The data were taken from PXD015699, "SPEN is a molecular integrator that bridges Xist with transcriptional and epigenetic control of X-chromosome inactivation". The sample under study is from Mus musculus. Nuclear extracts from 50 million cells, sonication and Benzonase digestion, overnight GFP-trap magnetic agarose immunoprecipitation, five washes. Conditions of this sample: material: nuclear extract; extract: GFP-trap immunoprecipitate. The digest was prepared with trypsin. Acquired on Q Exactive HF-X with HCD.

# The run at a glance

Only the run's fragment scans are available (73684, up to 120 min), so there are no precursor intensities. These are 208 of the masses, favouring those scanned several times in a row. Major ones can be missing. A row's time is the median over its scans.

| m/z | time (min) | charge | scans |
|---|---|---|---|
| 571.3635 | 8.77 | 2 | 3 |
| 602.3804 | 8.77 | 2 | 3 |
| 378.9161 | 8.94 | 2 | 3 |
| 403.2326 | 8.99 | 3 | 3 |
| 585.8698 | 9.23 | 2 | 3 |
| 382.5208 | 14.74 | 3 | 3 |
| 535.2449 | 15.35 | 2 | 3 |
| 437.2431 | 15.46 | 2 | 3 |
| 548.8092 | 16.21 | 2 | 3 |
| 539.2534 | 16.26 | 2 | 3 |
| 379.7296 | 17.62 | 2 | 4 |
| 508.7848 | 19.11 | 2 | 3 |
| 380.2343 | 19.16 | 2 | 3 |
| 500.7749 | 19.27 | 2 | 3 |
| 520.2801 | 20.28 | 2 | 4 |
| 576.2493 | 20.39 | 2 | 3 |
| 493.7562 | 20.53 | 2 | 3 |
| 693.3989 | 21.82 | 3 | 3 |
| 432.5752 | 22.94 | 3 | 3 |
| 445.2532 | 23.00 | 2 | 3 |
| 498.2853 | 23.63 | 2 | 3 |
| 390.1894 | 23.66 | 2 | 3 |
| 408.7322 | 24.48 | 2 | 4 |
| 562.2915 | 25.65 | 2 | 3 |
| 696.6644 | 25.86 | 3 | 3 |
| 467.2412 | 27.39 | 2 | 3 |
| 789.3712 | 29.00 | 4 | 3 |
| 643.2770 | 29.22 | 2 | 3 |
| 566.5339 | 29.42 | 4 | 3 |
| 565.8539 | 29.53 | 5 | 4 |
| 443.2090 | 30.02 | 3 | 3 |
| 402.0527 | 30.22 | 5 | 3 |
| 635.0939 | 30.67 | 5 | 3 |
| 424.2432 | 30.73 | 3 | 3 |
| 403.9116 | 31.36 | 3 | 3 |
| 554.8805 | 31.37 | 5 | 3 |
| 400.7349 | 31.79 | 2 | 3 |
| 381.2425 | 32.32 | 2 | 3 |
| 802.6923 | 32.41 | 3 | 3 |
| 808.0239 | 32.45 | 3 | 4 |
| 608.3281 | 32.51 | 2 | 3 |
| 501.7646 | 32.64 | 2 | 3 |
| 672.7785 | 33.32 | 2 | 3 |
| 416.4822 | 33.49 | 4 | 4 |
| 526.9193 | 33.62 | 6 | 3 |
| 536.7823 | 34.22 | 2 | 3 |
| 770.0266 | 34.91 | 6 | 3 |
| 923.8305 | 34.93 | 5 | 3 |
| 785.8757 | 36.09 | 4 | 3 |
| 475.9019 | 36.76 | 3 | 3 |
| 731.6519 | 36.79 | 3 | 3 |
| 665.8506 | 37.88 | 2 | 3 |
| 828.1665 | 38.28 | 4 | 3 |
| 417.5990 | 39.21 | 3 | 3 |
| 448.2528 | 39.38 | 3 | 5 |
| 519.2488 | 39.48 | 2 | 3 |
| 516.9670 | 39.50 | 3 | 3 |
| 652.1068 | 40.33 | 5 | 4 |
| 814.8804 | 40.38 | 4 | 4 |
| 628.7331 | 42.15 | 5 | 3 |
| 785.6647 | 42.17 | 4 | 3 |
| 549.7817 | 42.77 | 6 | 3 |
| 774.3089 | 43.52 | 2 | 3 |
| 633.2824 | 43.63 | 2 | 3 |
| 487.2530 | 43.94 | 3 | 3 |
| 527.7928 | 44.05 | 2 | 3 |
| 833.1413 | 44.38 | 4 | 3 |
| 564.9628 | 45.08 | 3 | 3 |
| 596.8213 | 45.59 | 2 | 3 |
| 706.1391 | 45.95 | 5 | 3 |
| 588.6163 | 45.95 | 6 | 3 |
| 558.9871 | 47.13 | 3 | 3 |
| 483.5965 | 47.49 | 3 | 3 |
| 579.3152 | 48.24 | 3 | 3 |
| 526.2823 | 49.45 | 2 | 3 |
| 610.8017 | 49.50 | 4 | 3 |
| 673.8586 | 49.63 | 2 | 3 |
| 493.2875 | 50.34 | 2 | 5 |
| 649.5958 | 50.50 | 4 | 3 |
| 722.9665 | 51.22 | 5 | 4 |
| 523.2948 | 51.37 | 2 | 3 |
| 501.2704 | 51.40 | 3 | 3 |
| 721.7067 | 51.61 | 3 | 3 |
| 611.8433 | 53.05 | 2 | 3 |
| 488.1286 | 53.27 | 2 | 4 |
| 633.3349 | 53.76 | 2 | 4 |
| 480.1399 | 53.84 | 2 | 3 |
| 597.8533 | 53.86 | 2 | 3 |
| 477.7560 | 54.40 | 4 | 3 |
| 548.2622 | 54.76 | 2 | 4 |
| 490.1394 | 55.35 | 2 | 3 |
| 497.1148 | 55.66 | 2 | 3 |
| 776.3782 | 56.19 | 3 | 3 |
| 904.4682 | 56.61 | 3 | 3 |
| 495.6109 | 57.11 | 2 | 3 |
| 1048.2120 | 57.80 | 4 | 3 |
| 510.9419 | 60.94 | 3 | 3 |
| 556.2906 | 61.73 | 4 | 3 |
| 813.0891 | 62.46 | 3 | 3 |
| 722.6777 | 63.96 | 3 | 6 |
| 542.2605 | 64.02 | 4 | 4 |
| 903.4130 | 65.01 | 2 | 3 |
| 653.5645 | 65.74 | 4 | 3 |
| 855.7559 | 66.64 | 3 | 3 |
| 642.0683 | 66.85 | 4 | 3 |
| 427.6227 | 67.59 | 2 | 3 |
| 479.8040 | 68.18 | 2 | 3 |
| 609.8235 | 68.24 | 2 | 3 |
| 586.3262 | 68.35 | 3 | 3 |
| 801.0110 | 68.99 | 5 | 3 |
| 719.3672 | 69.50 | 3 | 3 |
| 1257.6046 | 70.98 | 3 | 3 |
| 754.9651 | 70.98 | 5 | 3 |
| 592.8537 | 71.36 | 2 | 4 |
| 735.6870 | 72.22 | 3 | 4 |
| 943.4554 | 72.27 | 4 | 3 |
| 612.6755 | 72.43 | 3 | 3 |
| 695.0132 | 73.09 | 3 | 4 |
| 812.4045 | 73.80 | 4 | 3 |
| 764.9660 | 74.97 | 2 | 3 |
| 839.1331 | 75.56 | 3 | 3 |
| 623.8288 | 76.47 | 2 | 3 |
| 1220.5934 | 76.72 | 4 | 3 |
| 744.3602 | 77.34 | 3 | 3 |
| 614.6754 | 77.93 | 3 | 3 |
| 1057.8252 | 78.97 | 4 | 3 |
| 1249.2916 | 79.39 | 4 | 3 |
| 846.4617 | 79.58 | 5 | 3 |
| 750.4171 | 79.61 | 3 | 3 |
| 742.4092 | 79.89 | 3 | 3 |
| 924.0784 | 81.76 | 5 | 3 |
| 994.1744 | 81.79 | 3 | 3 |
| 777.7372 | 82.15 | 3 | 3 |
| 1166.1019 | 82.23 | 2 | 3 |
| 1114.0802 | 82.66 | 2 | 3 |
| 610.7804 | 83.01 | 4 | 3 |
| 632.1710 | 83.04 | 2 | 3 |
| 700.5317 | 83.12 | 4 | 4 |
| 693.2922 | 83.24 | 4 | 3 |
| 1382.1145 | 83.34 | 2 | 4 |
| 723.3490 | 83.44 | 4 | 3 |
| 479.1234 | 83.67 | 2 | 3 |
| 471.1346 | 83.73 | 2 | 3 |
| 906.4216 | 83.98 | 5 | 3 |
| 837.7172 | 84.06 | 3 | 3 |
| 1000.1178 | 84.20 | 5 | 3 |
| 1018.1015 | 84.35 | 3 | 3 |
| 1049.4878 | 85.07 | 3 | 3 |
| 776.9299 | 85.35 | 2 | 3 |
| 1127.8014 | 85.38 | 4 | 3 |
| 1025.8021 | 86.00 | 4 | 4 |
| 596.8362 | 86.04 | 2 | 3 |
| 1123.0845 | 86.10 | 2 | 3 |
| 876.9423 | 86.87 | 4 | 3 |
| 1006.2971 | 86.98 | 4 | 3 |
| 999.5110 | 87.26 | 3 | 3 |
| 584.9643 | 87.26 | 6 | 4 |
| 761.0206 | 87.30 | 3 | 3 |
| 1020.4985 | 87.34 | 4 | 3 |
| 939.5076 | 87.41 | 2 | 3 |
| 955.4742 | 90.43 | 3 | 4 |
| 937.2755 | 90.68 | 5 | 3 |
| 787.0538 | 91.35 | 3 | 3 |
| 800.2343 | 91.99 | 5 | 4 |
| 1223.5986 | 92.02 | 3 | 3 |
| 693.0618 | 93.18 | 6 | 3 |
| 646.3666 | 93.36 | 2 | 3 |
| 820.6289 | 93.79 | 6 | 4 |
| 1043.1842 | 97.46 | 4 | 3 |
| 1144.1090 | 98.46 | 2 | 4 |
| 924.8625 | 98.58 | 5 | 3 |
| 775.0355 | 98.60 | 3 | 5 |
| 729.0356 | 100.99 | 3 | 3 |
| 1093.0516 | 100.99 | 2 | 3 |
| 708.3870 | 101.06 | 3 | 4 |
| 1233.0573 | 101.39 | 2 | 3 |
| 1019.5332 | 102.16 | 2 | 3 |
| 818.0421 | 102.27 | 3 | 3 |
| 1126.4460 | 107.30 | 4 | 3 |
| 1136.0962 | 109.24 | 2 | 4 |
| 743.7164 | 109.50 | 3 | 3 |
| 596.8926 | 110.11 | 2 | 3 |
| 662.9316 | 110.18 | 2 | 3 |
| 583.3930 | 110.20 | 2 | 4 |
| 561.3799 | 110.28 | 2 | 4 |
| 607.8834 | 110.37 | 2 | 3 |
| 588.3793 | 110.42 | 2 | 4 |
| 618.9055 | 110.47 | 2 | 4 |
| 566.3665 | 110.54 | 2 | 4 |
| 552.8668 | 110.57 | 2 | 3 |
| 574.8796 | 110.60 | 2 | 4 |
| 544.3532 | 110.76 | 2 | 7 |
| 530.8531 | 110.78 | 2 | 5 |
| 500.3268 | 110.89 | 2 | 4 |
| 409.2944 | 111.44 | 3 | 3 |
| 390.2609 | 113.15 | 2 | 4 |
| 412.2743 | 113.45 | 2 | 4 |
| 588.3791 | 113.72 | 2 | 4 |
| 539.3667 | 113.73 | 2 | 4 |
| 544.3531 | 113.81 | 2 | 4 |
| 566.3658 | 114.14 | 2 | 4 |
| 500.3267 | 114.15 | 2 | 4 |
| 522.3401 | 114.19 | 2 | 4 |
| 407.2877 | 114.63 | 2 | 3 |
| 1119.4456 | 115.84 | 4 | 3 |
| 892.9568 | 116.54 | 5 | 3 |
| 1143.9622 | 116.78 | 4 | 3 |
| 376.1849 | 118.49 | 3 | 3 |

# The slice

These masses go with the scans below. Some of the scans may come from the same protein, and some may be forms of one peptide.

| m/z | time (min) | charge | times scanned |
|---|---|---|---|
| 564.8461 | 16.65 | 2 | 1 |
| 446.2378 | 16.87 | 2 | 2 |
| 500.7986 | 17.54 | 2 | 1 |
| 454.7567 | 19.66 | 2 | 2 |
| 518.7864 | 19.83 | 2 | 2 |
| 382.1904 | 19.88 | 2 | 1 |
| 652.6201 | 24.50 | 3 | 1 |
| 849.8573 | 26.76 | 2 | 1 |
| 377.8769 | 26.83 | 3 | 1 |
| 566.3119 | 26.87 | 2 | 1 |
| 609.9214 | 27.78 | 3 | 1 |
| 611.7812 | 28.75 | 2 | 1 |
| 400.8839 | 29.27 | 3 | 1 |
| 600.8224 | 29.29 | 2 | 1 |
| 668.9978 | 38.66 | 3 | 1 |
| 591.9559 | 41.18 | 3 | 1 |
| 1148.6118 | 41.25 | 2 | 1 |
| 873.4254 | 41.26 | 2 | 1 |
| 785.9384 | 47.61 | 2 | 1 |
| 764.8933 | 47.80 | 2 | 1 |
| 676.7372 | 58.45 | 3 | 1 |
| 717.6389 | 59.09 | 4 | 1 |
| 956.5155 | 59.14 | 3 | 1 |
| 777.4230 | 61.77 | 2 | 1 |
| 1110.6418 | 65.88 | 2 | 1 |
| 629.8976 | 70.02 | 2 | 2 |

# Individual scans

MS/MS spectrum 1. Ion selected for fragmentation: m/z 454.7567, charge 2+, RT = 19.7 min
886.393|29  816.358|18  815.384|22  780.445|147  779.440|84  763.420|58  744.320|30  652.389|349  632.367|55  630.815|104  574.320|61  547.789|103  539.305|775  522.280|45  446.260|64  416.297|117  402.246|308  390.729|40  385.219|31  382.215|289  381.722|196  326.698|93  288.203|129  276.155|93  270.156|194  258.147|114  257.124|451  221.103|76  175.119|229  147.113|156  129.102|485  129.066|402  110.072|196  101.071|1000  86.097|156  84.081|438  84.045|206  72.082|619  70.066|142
Assignments:
84.05 → imm(Q-NH3)
86.10 → imm(L/I)
101.07 → a2
110.07 → imm(H)
129.07 → b2
175.12 → y1
257.12 → b3
270.16 → y4^2
288.20 → y2
326.70 → y5^2
382.22 → y6-NH3^2
385.22 → y3-NH3
390.73 → y6^2
402.25 → y3
522.28 → y4-NH3
539.31 → y4
652.39 → y5
763.42 → y6-NH3
780.45 → y6
Likeliest peptide: GAQIHNIR, 99%
From: Transcriptional repressor p66 alpha (Gatad2a, Q8CHY6)

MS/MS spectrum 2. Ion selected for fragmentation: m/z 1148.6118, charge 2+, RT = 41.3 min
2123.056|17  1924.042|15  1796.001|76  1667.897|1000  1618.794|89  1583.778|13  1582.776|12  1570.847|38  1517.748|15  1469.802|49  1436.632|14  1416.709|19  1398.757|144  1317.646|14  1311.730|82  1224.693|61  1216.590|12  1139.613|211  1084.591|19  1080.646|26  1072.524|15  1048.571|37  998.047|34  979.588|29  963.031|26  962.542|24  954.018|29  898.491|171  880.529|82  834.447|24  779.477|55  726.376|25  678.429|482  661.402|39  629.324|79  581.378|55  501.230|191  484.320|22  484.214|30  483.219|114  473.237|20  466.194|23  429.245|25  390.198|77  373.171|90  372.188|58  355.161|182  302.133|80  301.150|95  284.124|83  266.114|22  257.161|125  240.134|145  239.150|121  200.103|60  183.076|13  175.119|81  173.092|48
Assignments:
173.09 → a2
175.12 → y1
183.08 → b2-H2O
200.10 → AQ internal
257.16 → y2-NH3
284.12 → b3-H2O
301.15 → TAQ internal
302.13 → b3
355.16 → b4-H2O
372.19 → ATAQ internal
373.17 → b4
429.25 → TAQK internal
473.24 → a5
483.22 → b5-H2O
484.32 → y4
501.23 → b5
581.38 → y5
629.32 → b6
661.40 → y6-NH3
678.43 → y6
726.38 → b7
779.48 → y7
834.45 → y17^2
880.53 → y8
898.49 → y18^2
954.02 → y19-NH3^2
962.54 → y19^2
979.59 → y9
998.05 → y20^2
1048.57 → y21^2
1072.52 → b11
1080.65 → y10
1139.61 → prec-H2O^2
1216.59 → b13
1224.69 → y12
1311.73 → y13
1317.65 → b14
1398.76 → y14
1416.71 → b15
1469.80 → y15
1517.75 → b16
1570.85 → y16
1618.79 → b17
1667.90 → y17
1796.00 → y18
1924.04 → y19
Likeliest peptide: EATAQKPTASSGSTVTTPPPLVR, 99%
From: Transcriptional repressor p66 alpha (Gatad2a, Q8CHY6)

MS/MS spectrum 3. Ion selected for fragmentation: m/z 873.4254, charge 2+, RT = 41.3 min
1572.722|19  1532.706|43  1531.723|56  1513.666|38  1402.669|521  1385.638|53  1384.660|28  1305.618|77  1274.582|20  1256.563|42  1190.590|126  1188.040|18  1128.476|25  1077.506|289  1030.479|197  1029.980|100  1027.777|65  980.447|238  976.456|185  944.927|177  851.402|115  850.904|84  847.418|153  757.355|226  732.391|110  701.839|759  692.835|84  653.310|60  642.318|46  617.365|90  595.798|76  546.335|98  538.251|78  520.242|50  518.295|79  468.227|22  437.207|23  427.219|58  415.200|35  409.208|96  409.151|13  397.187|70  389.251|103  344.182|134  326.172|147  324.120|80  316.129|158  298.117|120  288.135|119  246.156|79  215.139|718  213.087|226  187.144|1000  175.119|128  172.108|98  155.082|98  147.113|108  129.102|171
Assignments:
129.10 → y1-H2O
147.11 → y1
187.14 → a2
213.09 → PD internal
215.14 → b2
326.17 → b3-H2O
344.18 → b3
389.25 → y3
427.22 → PDLT internal
518.30 → y4
538.25 → b5-H2O
595.80 → y10^2
617.37 → y5
653.31 → y11^2
692.84 → y12-H2O^2
701.84 → y12^2
732.39 → y6
757.36 → y13-H2O^2
847.42 → y7
976.46 → y8
1077.51 → y9
1190.59 → y10
1305.62 → y11
1384.66 → y12-H2O
1385.64 → y12-NH3
1402.67 → y12
1531.72 → y13
Likeliest peptide: TLEPDLTEDDVENKK, 99%
From: Transcriptional repressor p66 alpha (Gatad2a, Q8CHY6)

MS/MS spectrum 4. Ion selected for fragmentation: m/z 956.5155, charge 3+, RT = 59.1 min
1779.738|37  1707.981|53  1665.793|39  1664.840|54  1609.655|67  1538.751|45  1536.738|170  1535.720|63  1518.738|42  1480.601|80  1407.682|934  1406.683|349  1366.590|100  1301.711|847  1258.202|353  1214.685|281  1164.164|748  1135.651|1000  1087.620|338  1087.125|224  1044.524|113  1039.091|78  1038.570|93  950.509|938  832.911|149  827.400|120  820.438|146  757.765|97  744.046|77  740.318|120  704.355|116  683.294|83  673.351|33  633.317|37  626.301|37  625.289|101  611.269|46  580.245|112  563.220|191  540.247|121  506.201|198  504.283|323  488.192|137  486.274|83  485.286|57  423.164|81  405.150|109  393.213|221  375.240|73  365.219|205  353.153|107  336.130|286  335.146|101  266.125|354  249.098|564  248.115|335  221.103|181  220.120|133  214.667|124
Assignments:
248.12 → b2-H2O
249.10 → b2-NH3
266.13 → b2
335.15 → b3-H2O
336.13 → b3-NH3
353.15 → b3
423.16 → b4-NH3
580.25 → b6-H2O
820.44 → y15^2
950.51 → prec-H2O^3
1038.57 → y19^2
1044.52 → y9
1087.13 → y20^2
1087.62 → y20^2 13C
1135.65 → y21^2
1164.16 → y22^2
1214.69 → y23^2
1258.20 → y24^2
1301.71 → y25^2
Likeliest peptide: QHSSTGPPPLLLAPR(me)ASVPSMQIQGQR, 35%; or another sequence or form, 65%
From: Transcriptional repressor p66 alpha (Gatad2a, Q8CHY6), if the peptide is right

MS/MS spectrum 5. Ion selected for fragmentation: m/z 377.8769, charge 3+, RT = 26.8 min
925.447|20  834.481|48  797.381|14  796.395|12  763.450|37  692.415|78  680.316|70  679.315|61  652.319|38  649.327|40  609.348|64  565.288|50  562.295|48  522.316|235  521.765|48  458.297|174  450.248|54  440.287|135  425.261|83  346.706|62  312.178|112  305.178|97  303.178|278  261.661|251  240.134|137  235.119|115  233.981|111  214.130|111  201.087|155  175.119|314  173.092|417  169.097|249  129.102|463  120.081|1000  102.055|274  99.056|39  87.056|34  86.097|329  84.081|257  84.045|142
Assignments:
84.05 → imm(E-H2O)
84.08 → imm(K-NH3)
86.10 → imm(L/I)
102.06 → imm(E)
129.10 → y1-H2O
173.09 → a2
201.09 → b2
240.13 → PAA internal
346.71 → y6^2
440.29 → y4-H2O
458.30 → y4
692.42 → y6
763.45 → y7
834.48 → y8
Likeliest peptide: AEPAAPHPTLK, 99%
From: Transcriptional repressor p66 alpha (Gatad2a, Q8CHY6)

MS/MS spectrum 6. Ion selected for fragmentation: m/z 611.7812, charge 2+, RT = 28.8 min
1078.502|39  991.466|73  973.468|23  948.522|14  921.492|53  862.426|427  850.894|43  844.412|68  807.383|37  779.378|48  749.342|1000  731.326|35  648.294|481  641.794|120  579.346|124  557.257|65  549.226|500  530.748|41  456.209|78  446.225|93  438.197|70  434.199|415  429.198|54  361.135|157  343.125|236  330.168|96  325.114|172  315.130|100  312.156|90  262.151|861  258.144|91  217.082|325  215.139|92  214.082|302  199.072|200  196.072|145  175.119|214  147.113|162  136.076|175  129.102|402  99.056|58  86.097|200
Assignments:
86.10 → imm(L/I)
175.12 → y1
199.07 → SE-H2O internal
214.08 → b3-H2O
215.14 → LT internal
217.08 → SE internal
262.15 → y2
312.16 → SEL-H2O internal
330.17 → SEL internal
343.13 → b4-H2O
361.14 → b4
434.20 → y4
456.21 → b5-H2O
530.75 → y10-H2O^2
549.23 → y5
557.26 → b6-H2O
648.29 → y6
731.33 → y7-H2O
749.34 → y7
844.41 → y8-H2O
862.43 → y8
991.47 → y9
1078.50 → y10
Likeliest peptide: GSSELTVDGDSR, 99%
From: Transcriptional repressor p66 alpha (Gatad2a, Q8CHY6)

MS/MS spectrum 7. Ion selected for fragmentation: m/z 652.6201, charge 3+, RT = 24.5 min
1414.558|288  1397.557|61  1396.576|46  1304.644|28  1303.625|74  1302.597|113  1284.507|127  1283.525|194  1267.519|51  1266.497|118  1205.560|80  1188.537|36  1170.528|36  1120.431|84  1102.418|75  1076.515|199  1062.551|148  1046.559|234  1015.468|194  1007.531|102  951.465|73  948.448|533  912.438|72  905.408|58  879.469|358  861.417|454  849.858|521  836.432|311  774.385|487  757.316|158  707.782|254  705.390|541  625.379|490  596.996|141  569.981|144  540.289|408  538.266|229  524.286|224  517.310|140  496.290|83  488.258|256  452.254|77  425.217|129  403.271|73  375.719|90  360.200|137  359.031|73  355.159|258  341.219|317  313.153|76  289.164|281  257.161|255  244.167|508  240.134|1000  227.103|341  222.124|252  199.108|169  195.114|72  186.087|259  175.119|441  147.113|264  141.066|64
Assignments:
147.11 → y1
186.09 → GGA internal
240.13 → b2-H2O
355.16 → b4-NH3
403.27 → y3
425.22 → b5-H2O
517.31 → y4
524.29 → b6-H2O
705.39 → y6
707.78 → y12^2
757.32 → y13^2
836.43 → y7
849.86 → y16^2
1102.42 → b11-H2O
1120.43 → b11
1267.52 → y11
1414.56 → y12
Likeliest peptide: EKGGAVM(ox)CE(-h2o)NCMTSNQKK, 80%; or EKGGAVMCE(-h2o)NCM(ox)TSNQKK, 5%; or another sequence or form, 15%
The peaks do not settle the modification site.
From: Transcriptional repressor p66 alpha (Gatad2a, Q8CHY6)

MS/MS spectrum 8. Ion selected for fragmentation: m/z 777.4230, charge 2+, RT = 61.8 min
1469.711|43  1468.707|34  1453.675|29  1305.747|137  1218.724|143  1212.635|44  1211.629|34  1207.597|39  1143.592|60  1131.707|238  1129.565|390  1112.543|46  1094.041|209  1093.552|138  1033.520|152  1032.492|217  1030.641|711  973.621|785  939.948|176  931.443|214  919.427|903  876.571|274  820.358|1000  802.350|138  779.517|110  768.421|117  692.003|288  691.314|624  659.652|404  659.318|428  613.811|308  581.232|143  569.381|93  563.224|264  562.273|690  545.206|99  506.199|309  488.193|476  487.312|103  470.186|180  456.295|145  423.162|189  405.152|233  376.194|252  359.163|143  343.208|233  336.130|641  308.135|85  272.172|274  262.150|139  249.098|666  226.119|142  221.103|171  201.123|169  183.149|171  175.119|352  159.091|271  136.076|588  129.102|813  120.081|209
Assignments:
175.12 → y1
221.10 → a2
249.10 → b2
272.17 → y2
308.14 → a3
336.13 → b3
343.21 → y3
405.15 → b4-H2O
423.16 → b4
456.30 → y4
487.31 → y9^2
506.20 → b5-H2O
563.22 → b6-H2O
569.38 → y5
581.23 → b6
768.42 → prec-H2O^2
779.52 → y7
876.57 → y8
973.62 → y9
1030.64 → y10
1211.63 → b12
1212.64 → b12 13C
1218.72 → y12
1305.75 → y13
Likeliest peptide: (pyro)-QHSSTGPPPLLLAPR, 99%
From: Transcriptional repressor p66 alpha (Gatad2a, Q8CHY6)

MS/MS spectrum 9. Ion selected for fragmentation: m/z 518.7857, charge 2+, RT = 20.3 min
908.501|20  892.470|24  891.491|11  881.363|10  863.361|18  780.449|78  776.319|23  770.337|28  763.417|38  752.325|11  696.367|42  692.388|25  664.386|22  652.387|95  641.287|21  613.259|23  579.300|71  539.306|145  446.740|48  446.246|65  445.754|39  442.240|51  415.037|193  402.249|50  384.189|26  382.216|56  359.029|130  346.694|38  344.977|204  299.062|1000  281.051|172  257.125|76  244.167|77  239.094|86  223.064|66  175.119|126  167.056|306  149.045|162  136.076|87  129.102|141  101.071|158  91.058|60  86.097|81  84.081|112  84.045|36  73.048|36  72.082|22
Assignments:
84.05 → imm(Q-NH3)
86.10 → imm(L/I)
101.07 → a2
175.12 → y1
257.13 → b3
382.22 → y6-NH3^2
402.25 → y3
446.25 → y7-NH3^2
539.31 → y4
652.39 → y5
763.42 → y6-NH3
780.45 → y6
908.50 → y7
Likeliest peptide: GAQQIHNIR, 99%
From: a variant or close relative of Transcriptional repressor p66 alpha (Gatad2a, Q8CHY6)

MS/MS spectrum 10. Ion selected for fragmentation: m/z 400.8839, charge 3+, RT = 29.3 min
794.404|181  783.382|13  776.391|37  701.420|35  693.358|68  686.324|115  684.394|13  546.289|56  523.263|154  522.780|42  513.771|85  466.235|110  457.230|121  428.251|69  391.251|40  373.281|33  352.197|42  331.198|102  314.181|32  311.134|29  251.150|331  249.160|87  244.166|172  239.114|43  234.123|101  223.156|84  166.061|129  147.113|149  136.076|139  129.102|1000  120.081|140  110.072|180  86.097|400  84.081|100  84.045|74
Assignments:
84.05 → imm(Q-NH3)
84.08 → imm(K-NH3)
86.10 → imm(L/I)
110.07 → imm(H)
120.08 → imm(F)
129.10 → a2
147.11 → y1
223.16 → LH-CO internal
239.11 → HT internal
244.17 → y2
251.15 → LH internal
331.20 → y3
352.20 → LHT internal
457.23 → y8-H2O^2
466.24 → y8^2
513.77 → y9-H2O^2
522.78 → y9^2
546.29 → y5
693.36 → y6
776.39 → y7-H2O
794.40 → y7
Likeliest peptide: GVLHTFSQSPK, 99%
From: Transcriptional repressor p66 alpha (Gatad2a, Q8CHY6)

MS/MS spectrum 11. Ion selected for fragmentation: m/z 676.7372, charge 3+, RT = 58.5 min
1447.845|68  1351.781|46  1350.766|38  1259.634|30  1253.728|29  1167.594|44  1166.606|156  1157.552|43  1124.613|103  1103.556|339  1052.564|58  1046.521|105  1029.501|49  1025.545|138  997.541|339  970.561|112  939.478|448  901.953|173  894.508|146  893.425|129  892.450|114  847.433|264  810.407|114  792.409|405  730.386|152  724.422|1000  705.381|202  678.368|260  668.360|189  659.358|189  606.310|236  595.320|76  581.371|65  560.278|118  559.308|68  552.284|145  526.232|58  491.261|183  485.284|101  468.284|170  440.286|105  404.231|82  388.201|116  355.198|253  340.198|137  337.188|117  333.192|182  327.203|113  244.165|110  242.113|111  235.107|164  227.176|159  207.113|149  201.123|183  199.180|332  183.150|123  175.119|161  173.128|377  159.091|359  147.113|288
Assignments:
147.11 → y1
183.15 → a2
201.12 → y2-NH3
242.11 → PGS internal
327.20 → a4
337.19 → b4-H2O
355.20 → b4
440.29 → a5
468.28 → b5
581.37 → b6
724.42 → y14^2
1253.73 → y12
1350.77 → y13
1447.85 → y14
Likeliest peptide: IPGSIIPPPLVR(me)GGQQVSAK, 35%; or another sequence or form, 65%
From: Transcriptional repressor p66 alpha (Gatad2a, Q8CHY6), if the peptide is right

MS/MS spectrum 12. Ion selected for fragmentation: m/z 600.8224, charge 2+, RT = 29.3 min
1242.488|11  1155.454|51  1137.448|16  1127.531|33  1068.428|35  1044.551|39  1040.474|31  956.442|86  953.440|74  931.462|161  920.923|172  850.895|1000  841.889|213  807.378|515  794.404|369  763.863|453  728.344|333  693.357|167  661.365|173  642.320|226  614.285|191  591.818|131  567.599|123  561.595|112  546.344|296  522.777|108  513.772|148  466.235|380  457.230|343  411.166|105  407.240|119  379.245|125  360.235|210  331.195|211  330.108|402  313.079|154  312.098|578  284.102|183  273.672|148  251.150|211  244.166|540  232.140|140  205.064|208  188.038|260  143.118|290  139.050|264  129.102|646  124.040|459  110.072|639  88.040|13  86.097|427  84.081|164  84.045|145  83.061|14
The same neutral mass as scan 10, at another charge and at about the same time. The peaks in common include scan 10's y2, y3, y6, y7, y8^2 and y9^2.
Assignments:
84.05 → imm(Q-NH3)
84.08 → imm(K-NH3)
86.10 → imm(L/I)
110.07 → imm(H)
129.10 → a2
244.17 → y2
331.20 → y3
379.25 → a4
407.24 → b4
457.23 → y8-H2O^2
466.24 → y8^2
513.77 → y9-H2O^2
522.78 → y9^2
591.82 → prec-H2O^2
693.36 → y6
794.40 → y7
931.46 → y8
1044.55 → y9
Likeliest peptide: GVLHTFSQSPK, 99%
From: Transcriptional repressor p66 alpha (Gatad2a, Q8CHY6)

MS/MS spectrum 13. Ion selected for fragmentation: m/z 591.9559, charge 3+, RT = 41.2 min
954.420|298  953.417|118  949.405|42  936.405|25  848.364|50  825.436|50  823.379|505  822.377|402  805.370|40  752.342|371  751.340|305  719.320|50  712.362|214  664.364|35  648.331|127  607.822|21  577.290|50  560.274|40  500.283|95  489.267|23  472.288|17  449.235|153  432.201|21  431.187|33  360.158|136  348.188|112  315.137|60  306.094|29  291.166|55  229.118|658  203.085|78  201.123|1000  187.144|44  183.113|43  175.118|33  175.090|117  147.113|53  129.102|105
Assignments:
129.10 → y1-H2O
147.11 → y1
360.16 → y6^2
472.29 → a4
489.27 → y4
500.28 → b4
712.36 → b6
719.32 → y6
805.37 → b14-H2O^2
825.44 → b7
848.36 → y7
949.41 → y8
Likeliest peptide: RTLEPDLTEDDVENK, 90%
From: Transcriptional repressor p66 alpha (Gatad2a, Q8CHY6)

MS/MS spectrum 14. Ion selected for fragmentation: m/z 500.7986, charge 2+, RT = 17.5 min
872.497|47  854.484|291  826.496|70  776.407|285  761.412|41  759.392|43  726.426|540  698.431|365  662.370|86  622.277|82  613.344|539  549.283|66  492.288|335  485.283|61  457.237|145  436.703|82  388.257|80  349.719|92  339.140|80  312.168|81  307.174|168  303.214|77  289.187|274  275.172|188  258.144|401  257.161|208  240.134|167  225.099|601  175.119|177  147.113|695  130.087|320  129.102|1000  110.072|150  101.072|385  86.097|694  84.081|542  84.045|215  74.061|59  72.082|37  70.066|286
Assignments:
84.05 → imm(Q-NH3)
84.08 → imm(K-NH3)
86.10 → imm(L/I)
101.07 → imm(Q)
129.10 → y1-H2O
130.09 → y1-NH3
147.11 → y1
257.16 → y2-H2O
258.14 → y2-NH3
275.17 → y2
307.17 → b5^2
388.26 → y3
457.24 → QSQI internal
485.28 → b4
492.29 → prec-NH3^2
613.34 → b5
698.43 → a6
726.43 → b6
826.50 → a7
854.48 → b7
Likeliest peptide: LRQSQIQK, 45%; or LRQSQLQK, 45%
The sequence fits with Ile and with Leu.
From: Transcriptional repressor p66 alpha (Gatad2a, Q8CHY6) (or a close relative)

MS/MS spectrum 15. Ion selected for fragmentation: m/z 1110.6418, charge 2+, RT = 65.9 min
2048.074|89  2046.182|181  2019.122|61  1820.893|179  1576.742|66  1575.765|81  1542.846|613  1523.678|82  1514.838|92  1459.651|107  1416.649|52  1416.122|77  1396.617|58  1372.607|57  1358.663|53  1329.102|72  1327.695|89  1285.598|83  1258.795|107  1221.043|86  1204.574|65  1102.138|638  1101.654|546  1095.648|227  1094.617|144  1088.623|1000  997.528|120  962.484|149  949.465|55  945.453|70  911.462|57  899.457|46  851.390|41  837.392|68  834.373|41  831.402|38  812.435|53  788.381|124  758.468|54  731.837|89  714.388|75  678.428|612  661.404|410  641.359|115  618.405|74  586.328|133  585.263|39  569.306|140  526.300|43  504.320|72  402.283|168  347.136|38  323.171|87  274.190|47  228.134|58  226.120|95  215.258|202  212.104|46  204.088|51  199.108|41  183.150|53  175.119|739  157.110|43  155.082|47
Assignments:
155.08 → PG internal
157.11 → y1-H2O
175.12 → y1
274.19 → y2
504.32 → PPPLV internal
661.40 → y6-NH3
678.43 → y6
758.47 → y14^2
788.38 → b8-H2O
945.45 → b9-NH3
962.48 → b9
1101.65 → prec-H2O^2
1102.14 → prec-NH3^2
1258.80 → y12
1542.85 → b15
2046.18 → b20
Likeliest peptide: TSLQTSSTRIPGSIIPPPLVR, 90%
From: Transcriptional repressor p66 alpha (Gatad2a, Q8CHY6)

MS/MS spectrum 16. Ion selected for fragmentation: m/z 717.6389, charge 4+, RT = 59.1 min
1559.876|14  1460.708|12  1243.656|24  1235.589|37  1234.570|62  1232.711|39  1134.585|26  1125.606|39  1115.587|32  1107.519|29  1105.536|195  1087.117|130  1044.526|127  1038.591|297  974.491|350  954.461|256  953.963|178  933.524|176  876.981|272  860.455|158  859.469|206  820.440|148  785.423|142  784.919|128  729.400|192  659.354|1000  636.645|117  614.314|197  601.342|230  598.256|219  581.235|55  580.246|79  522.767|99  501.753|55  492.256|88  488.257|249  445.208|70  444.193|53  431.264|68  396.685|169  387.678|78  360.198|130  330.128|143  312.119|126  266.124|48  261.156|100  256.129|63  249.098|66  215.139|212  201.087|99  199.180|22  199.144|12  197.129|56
Assignments:
197.13 → VP internal
249.10 → b2-NH3
256.13 → TGP internal
266.12 → b2
360.20 → y3
387.68 → b8-H2O^2
396.69 → b8^2
444.19 → PSMQ internal
445.21 → b9^2
488.26 → y4
501.75 → b10^2
522.77 → y9^2
580.25 → b6-H2O
581.24 → b6-NH3
598.26 → b6
601.34 → y5
729.40 → y6
784.92 → y14^2
785.42 → y14^2 13C
820.44 → y15^2
876.98 → y16^2
933.52 → y17^2
1038.59 → y19^2
1044.53 → y9
1087.12 → y20^2
1115.59 → b11
Likeliest peptide: QHSSTGPPPLLLAPR(me)ASVPSMQIQGQR, 85%; or another sequence or form, 15%
From: Transcriptional repressor p66 alpha (Gatad2a, Q8CHY6)

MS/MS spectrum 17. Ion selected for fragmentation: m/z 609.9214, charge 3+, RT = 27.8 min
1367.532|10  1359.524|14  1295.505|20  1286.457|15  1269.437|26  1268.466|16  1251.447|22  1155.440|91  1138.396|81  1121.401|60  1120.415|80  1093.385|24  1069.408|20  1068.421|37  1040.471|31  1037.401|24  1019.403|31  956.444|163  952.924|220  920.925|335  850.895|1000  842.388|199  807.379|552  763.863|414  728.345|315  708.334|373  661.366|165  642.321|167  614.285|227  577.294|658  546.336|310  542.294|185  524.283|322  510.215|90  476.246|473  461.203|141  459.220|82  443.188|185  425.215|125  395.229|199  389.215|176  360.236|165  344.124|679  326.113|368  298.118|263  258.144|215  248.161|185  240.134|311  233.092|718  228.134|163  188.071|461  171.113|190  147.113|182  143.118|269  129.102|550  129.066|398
Assignments: no ion series assigned
Likeliest peptide: unknown

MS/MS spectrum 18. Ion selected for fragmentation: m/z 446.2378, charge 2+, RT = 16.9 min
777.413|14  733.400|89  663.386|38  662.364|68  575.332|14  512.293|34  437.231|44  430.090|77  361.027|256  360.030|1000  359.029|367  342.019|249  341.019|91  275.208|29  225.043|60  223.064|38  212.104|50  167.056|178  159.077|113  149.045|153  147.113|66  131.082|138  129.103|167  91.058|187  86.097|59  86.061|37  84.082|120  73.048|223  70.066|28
Assignments:
84.08 → imm(K-NH3)
129.10 → y1-H2O
131.08 → a2
147.11 → y1
159.08 → b2
212.10 → b3-H2O
275.21 → y2
437.23 → prec-H2O^2
575.33 → y4
662.36 → y5
733.40 → y6
Likeliest peptide: GTASNWKK, 99%
From: Transcriptional repressor p66 alpha (Gatad2a, Q8CHY6)

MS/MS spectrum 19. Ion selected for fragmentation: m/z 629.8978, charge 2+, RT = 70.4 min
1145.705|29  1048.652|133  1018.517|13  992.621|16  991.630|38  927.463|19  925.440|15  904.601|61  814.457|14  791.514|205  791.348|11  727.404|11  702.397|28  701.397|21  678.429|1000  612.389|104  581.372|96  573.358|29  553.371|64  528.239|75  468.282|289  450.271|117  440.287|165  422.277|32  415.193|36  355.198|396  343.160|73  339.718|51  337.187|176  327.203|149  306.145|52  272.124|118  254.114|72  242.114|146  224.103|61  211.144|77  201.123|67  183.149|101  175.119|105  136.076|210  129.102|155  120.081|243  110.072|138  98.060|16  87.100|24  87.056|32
Assignments:
175.12 → y1
183.15 → a2
201.12 → SI internal
211.14 → b2
224.10 → PGS-H2O internal
242.11 → PGS internal
327.20 → a4
337.19 → b4-H2O
339.72 → y6^2
355.20 → b4
440.29 → a5
450.27 → b5-H2O
468.28 → b5
553.37 → a6
573.36 → y11^2
581.37 → b6
791.51 → y7
904.60 → y8
991.63 → y9
1048.65 → y10
1145.71 → y11
Likeliest peptide: IPGSIIPPPLVR, 99%
From: Transcriptional repressor p66 alpha (Gatad2a, Q8CHY6)

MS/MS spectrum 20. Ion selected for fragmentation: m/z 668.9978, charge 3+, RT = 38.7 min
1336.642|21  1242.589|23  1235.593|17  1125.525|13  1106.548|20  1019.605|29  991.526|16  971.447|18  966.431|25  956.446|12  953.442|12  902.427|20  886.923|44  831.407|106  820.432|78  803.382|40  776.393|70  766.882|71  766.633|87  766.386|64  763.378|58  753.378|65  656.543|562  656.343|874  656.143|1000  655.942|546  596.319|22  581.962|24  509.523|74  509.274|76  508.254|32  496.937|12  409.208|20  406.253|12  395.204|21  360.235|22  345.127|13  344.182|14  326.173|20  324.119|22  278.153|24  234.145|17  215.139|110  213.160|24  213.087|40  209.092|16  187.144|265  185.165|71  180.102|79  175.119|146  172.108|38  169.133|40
Against scan 3, this peptide measures about 259.14 Da heavier. The peaks in common include scan 3's b2 and b3. Shifted by that mass, divided by the ion's charge: scan 3's y6 to 991.53 (y8 here), y7 to 1106.55 (y9 here), y8 to 1235.59 (y10 here), y9 to 1336.64 (y11 here), y12^2 to 831.41 (y14^2 here).
Assignments:
187.14 → a2
215.14 → b2
278.15 → y2
326.17 → b3-H2O
344.18 → b3
831.41 → y14^2
886.92 → y15-H2O^2
991.53 → y8
1106.55 → y9
1235.59 → y10
1336.64 → y11
Likeliest peptide: TLEPDLTEDDVENKKMK, 90%
From: Transcriptional repressor p66 alpha (Gatad2a, Q8CHY6)

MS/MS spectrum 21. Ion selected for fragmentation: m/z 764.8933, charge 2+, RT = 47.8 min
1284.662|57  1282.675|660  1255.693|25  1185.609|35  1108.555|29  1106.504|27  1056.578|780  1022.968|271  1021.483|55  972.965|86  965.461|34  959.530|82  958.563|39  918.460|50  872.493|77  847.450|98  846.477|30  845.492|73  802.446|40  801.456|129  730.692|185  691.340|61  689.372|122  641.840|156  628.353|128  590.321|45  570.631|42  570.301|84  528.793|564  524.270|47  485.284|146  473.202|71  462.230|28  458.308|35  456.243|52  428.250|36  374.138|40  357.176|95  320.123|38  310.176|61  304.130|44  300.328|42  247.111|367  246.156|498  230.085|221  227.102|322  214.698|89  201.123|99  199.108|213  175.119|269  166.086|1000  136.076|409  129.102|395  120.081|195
Assignments:
175.12 → y1
247.11 → b2
374.14 → M(ox)PE internal
458.31 → y4
473.20 → b4
528.79 → y11^2
641.84 → y13^2
801.46 → y8
872.49 → y9
959.53 → y10
1056.58 → y11
1282.68 → y13
Likeliest peptide: VM(ox)PEPSAGSAQGLLR, 99%
From: Transcriptional repressor p66 alpha (Gatad2a, Q8CHY6)

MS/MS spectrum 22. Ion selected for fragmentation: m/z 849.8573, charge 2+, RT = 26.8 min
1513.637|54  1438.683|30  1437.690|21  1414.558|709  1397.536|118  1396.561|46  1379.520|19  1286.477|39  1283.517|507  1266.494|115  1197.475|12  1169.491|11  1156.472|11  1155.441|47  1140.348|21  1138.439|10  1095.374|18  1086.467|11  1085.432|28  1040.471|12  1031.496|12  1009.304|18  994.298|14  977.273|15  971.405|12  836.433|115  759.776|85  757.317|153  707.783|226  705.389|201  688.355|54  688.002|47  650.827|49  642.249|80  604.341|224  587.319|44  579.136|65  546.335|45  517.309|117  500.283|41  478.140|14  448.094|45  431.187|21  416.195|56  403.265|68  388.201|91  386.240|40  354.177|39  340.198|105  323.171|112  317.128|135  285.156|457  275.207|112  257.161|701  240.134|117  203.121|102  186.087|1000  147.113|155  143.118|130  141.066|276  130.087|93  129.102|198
Assignments:
129.10 → y1-H2O
130.09 → y1-NH3
147.11 → y1
186.09 → b3
257.16 → a4
275.21 → y2
285.16 → b4
386.24 → y3-NH3
388.20 → a5
403.27 → y3
416.20 → b5
431.19 → TSNQ internal
500.28 → y4-NH3
517.31 → y4
587.32 → y5-NH3
604.34 → y5
705.39 → y6
707.78 → y12^2
757.32 → y13^2
1095.37 → b11
1266.49 → y11-NH3
1283.52 → y11
1397.54 → y12-NH3
1414.56 → y12
1513.64 → y13
Likeliest peptide: GGAVMCE(-h2o)NCM(ox)TSNQKK, 85%; or another sequence or form, 15%
From: Transcriptional repressor p66 alpha (Gatad2a, Q8CHY6)

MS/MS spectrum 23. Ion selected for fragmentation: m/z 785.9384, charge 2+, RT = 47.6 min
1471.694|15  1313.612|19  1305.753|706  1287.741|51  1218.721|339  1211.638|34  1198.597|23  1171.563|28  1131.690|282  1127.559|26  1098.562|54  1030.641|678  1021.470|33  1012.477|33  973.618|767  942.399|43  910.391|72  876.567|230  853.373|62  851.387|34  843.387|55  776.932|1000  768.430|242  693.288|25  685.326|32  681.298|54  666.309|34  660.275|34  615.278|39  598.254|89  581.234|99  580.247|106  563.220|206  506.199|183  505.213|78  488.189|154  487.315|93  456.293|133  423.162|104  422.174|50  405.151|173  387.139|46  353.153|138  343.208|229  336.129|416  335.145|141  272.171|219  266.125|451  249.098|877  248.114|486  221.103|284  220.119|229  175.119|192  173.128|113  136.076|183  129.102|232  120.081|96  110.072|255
Relative to scan 8, this peptide measures about 17.03 Da heavier. The peaks in common include scan 8's y3, y4, y8, y9, y9^2, y10, y12 and y13. Moved by the same mass: scan 8's b2 to 266.13, b3 to 353.15, b6 to 598.25.
Assignments:
110.07 → imm(H)
175.12 → y1
248.11 → b2-H2O
249.10 → b2-NH3
266.13 → b2
272.17 → y2
335.15 → b3-H2O
336.13 → b3-NH3
343.21 → y3
353.15 → b3
422.17 → b4-H2O
423.16 → b4-NH3
456.29 → y4
487.32 → y9^2
580.25 → b6-H2O
581.23 → b6-NH3
598.25 → b6
776.93 → prec-H2O^2
876.57 → y8
973.62 → y9
1030.64 → y10
1098.56 → b11-NH3
1131.69 → y11
1211.64 → b12-NH3
1218.72 → y12
1287.74 → y13-H2O
1305.75 → y13
Likeliest peptide: QHSSTGPPPLLLAPR, 99%
From: Transcriptional repressor p66 alpha (Gatad2a, Q8CHY6)

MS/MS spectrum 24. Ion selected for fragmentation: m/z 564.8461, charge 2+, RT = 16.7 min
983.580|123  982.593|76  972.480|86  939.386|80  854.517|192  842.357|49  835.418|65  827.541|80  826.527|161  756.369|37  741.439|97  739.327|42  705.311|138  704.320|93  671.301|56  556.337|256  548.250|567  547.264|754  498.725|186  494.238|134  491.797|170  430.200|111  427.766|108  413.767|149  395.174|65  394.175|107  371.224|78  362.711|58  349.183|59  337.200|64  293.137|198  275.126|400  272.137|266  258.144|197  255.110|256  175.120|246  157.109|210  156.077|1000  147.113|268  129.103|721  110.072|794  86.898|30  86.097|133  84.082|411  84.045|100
Assignments:
84.05 → imm(Q-NH3)
84.08 → imm(K-NH3)
86.10 → imm(L/I)
129.10 → y1-H2O
147.11 → y1
258.14 → y2-NH3
362.71 → b6-NH3^2
371.22 → b6^2
427.77 → b7^2
491.80 → b8^2
556.34 → prec-NH3^2
741.44 → b6
826.53 → a7
854.52 → b7
982.59 → b8
Likeliest peptide: KLRQSQIQK, 40%; or KLRQSQLQK, 40%; or another sequence or form, 20%
The sequence fits with Ile and with Leu.
From: Transcriptional repressor p66 alpha (Gatad2a, Q8CHY6) (or a close relative)

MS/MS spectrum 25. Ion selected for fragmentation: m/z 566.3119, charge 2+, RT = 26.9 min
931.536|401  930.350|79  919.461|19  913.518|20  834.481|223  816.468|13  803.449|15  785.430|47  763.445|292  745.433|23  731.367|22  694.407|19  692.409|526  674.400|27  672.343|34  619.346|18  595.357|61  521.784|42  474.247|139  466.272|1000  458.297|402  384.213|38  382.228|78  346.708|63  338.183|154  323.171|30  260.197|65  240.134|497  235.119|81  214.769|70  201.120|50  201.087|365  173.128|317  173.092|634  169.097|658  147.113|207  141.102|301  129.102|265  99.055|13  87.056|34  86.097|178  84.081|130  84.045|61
The same neutral mass as scan 5, at another charge and at about the same time. Recurring here: that scan's b2, y4, y6, y6^2, y7 and y8.
Assignments:
84.05 → imm(E-H2O)
84.08 → imm(K-NH3)
86.10 → imm(L/I)
129.10 → y1-H2O
141.10 → PA-CO internal
147.11 → y1
169.10 → PA internal
173.09 → a2
201.09 → b2
235.12 → PH internal
240.13 → PAA internal
260.20 → y2
346.71 → y6^2
382.23 → y7^2
458.30 → y4
466.27 → y9^2
474.25 → PAAPH internal
521.78 → y10-H2O^2
595.36 → y5
674.40 → y6-H2O
692.41 → y6
745.43 → y7-H2O
763.45 → y7
816.47 → y8-H2O
834.48 → y8
913.52 → y9-H2O
931.54 → y9
Likeliest peptide: AEPAAPHPTLK, 99%
From: Transcriptional repressor p66 alpha (Gatad2a, Q8CHY6)

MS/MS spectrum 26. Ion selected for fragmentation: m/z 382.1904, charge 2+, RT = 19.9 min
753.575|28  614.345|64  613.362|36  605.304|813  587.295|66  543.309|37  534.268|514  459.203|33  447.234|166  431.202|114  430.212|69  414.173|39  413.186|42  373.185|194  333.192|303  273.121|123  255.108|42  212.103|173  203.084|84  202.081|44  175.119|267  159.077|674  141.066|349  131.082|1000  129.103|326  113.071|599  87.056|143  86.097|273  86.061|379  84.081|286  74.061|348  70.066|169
Compared with scan 18, the neutral mass is about 128.09 Da lighter. Shared peaks include that scan's b2. Shifted by that mass: that scan's y4 to 447.23 (y3 here), y5 to 534.27 (y4 here), y6 to 605.30 (y5 here).
Assignments:
74.06 → imm(T)
84.08 → imm(K-NH3)
87.06 → imm(N)
129.10 → y1-H2O
131.08 → a2
141.07 → b2-H2O
159.08 → b2
202.08 → SN internal
212.10 → b3-H2O
255.11 → ASN-H2O internal
273.12 → ASN internal
333.19 → y2
373.19 → prec-H2O^2
430.21 → y3-NH3
447.23 → y3
534.27 → y4
587.30 → y5-H2O
605.30 → y5
Likeliest peptide: GTASNWK, 95%
From: Transcriptional repressor p66 alpha (Gatad2a, Q8CHY6)

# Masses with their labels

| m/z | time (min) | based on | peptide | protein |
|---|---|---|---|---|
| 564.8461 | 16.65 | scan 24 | KLRQSQIQK (I or L uncertain) | Gatad2a (or a close relative) |
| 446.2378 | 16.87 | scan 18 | GTASNWKK | Gatad2a |
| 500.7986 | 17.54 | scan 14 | LRQSQIQK (I or L uncertain) | Gatad2a (or a close relative) |
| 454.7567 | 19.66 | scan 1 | GAQIHNIR | Gatad2a |
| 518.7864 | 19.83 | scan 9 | GAQQIHNIR | a variant or close relative of Gatad2a |
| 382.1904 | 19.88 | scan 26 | GTASNWK | Gatad2a |
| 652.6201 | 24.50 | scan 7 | EKGGAVM(ox)CE(-h2o)NCMTSNQKK (site uncertain) | Gatad2a |
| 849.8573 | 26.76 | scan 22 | GGAVMCE(-h2o)NCM(ox)TSNQKK | Gatad2a |
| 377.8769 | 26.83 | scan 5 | AEPAAPHPTLK | Gatad2a |
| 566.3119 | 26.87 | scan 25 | AEPAAPHPTLK | Gatad2a |
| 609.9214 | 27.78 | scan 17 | no label | - |
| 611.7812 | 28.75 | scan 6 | GSSELTVDGDSR | Gatad2a |
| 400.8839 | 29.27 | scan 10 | GVLHTFSQSPK | Gatad2a |
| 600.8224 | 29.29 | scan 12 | GVLHTFSQSPK | Gatad2a |
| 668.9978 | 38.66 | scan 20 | TLEPDLTEDDVENKKMK | Gatad2a |
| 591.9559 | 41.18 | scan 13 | RTLEPDLTEDDVENK | Gatad2a |
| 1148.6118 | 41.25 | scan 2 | EATAQKPTASSGSTVTTPPPLVR | Gatad2a |
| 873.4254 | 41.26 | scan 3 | TLEPDLTEDDVENKK | Gatad2a |
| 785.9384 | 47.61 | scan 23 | QHSSTGPPPLLLAPR | Gatad2a |
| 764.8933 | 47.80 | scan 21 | VM(ox)PEPSAGSAQGLLR | Gatad2a |
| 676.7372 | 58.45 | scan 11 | IPGSIIPPPLVR(me)GGQQVSAK (only a guess) | Gatad2a, if the peptide is right |
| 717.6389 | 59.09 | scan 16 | QHSSTGPPPLLLAPR(me)ASVPSMQIQGQR | Gatad2a |
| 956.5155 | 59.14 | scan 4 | QHSSTGPPPLLLAPR(me)ASVPSMQIQGQR (only a guess) | Gatad2a, if the peptide is right |
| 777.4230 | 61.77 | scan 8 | (pyro)-QHSSTGPPPLLLAPR | Gatad2a |
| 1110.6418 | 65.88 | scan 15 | TSLQTSSTRIPGSIIPPPLVR | Gatad2a |
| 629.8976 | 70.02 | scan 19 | IPGSIIPPPLVR | Gatad2a |

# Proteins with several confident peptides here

- Scans 1, 2, 3, 5, 6, 7, 8, 9, 10, 12, 13, 14, 15, 16, 18, 19, 20, 21, 22, 23, 24, 25 and 26: 20 peptides of Transcriptional repressor p66 alpha (Gatad2a, Q8CHY6) or of its close relatives. Scans 4 and 11 may belong here too.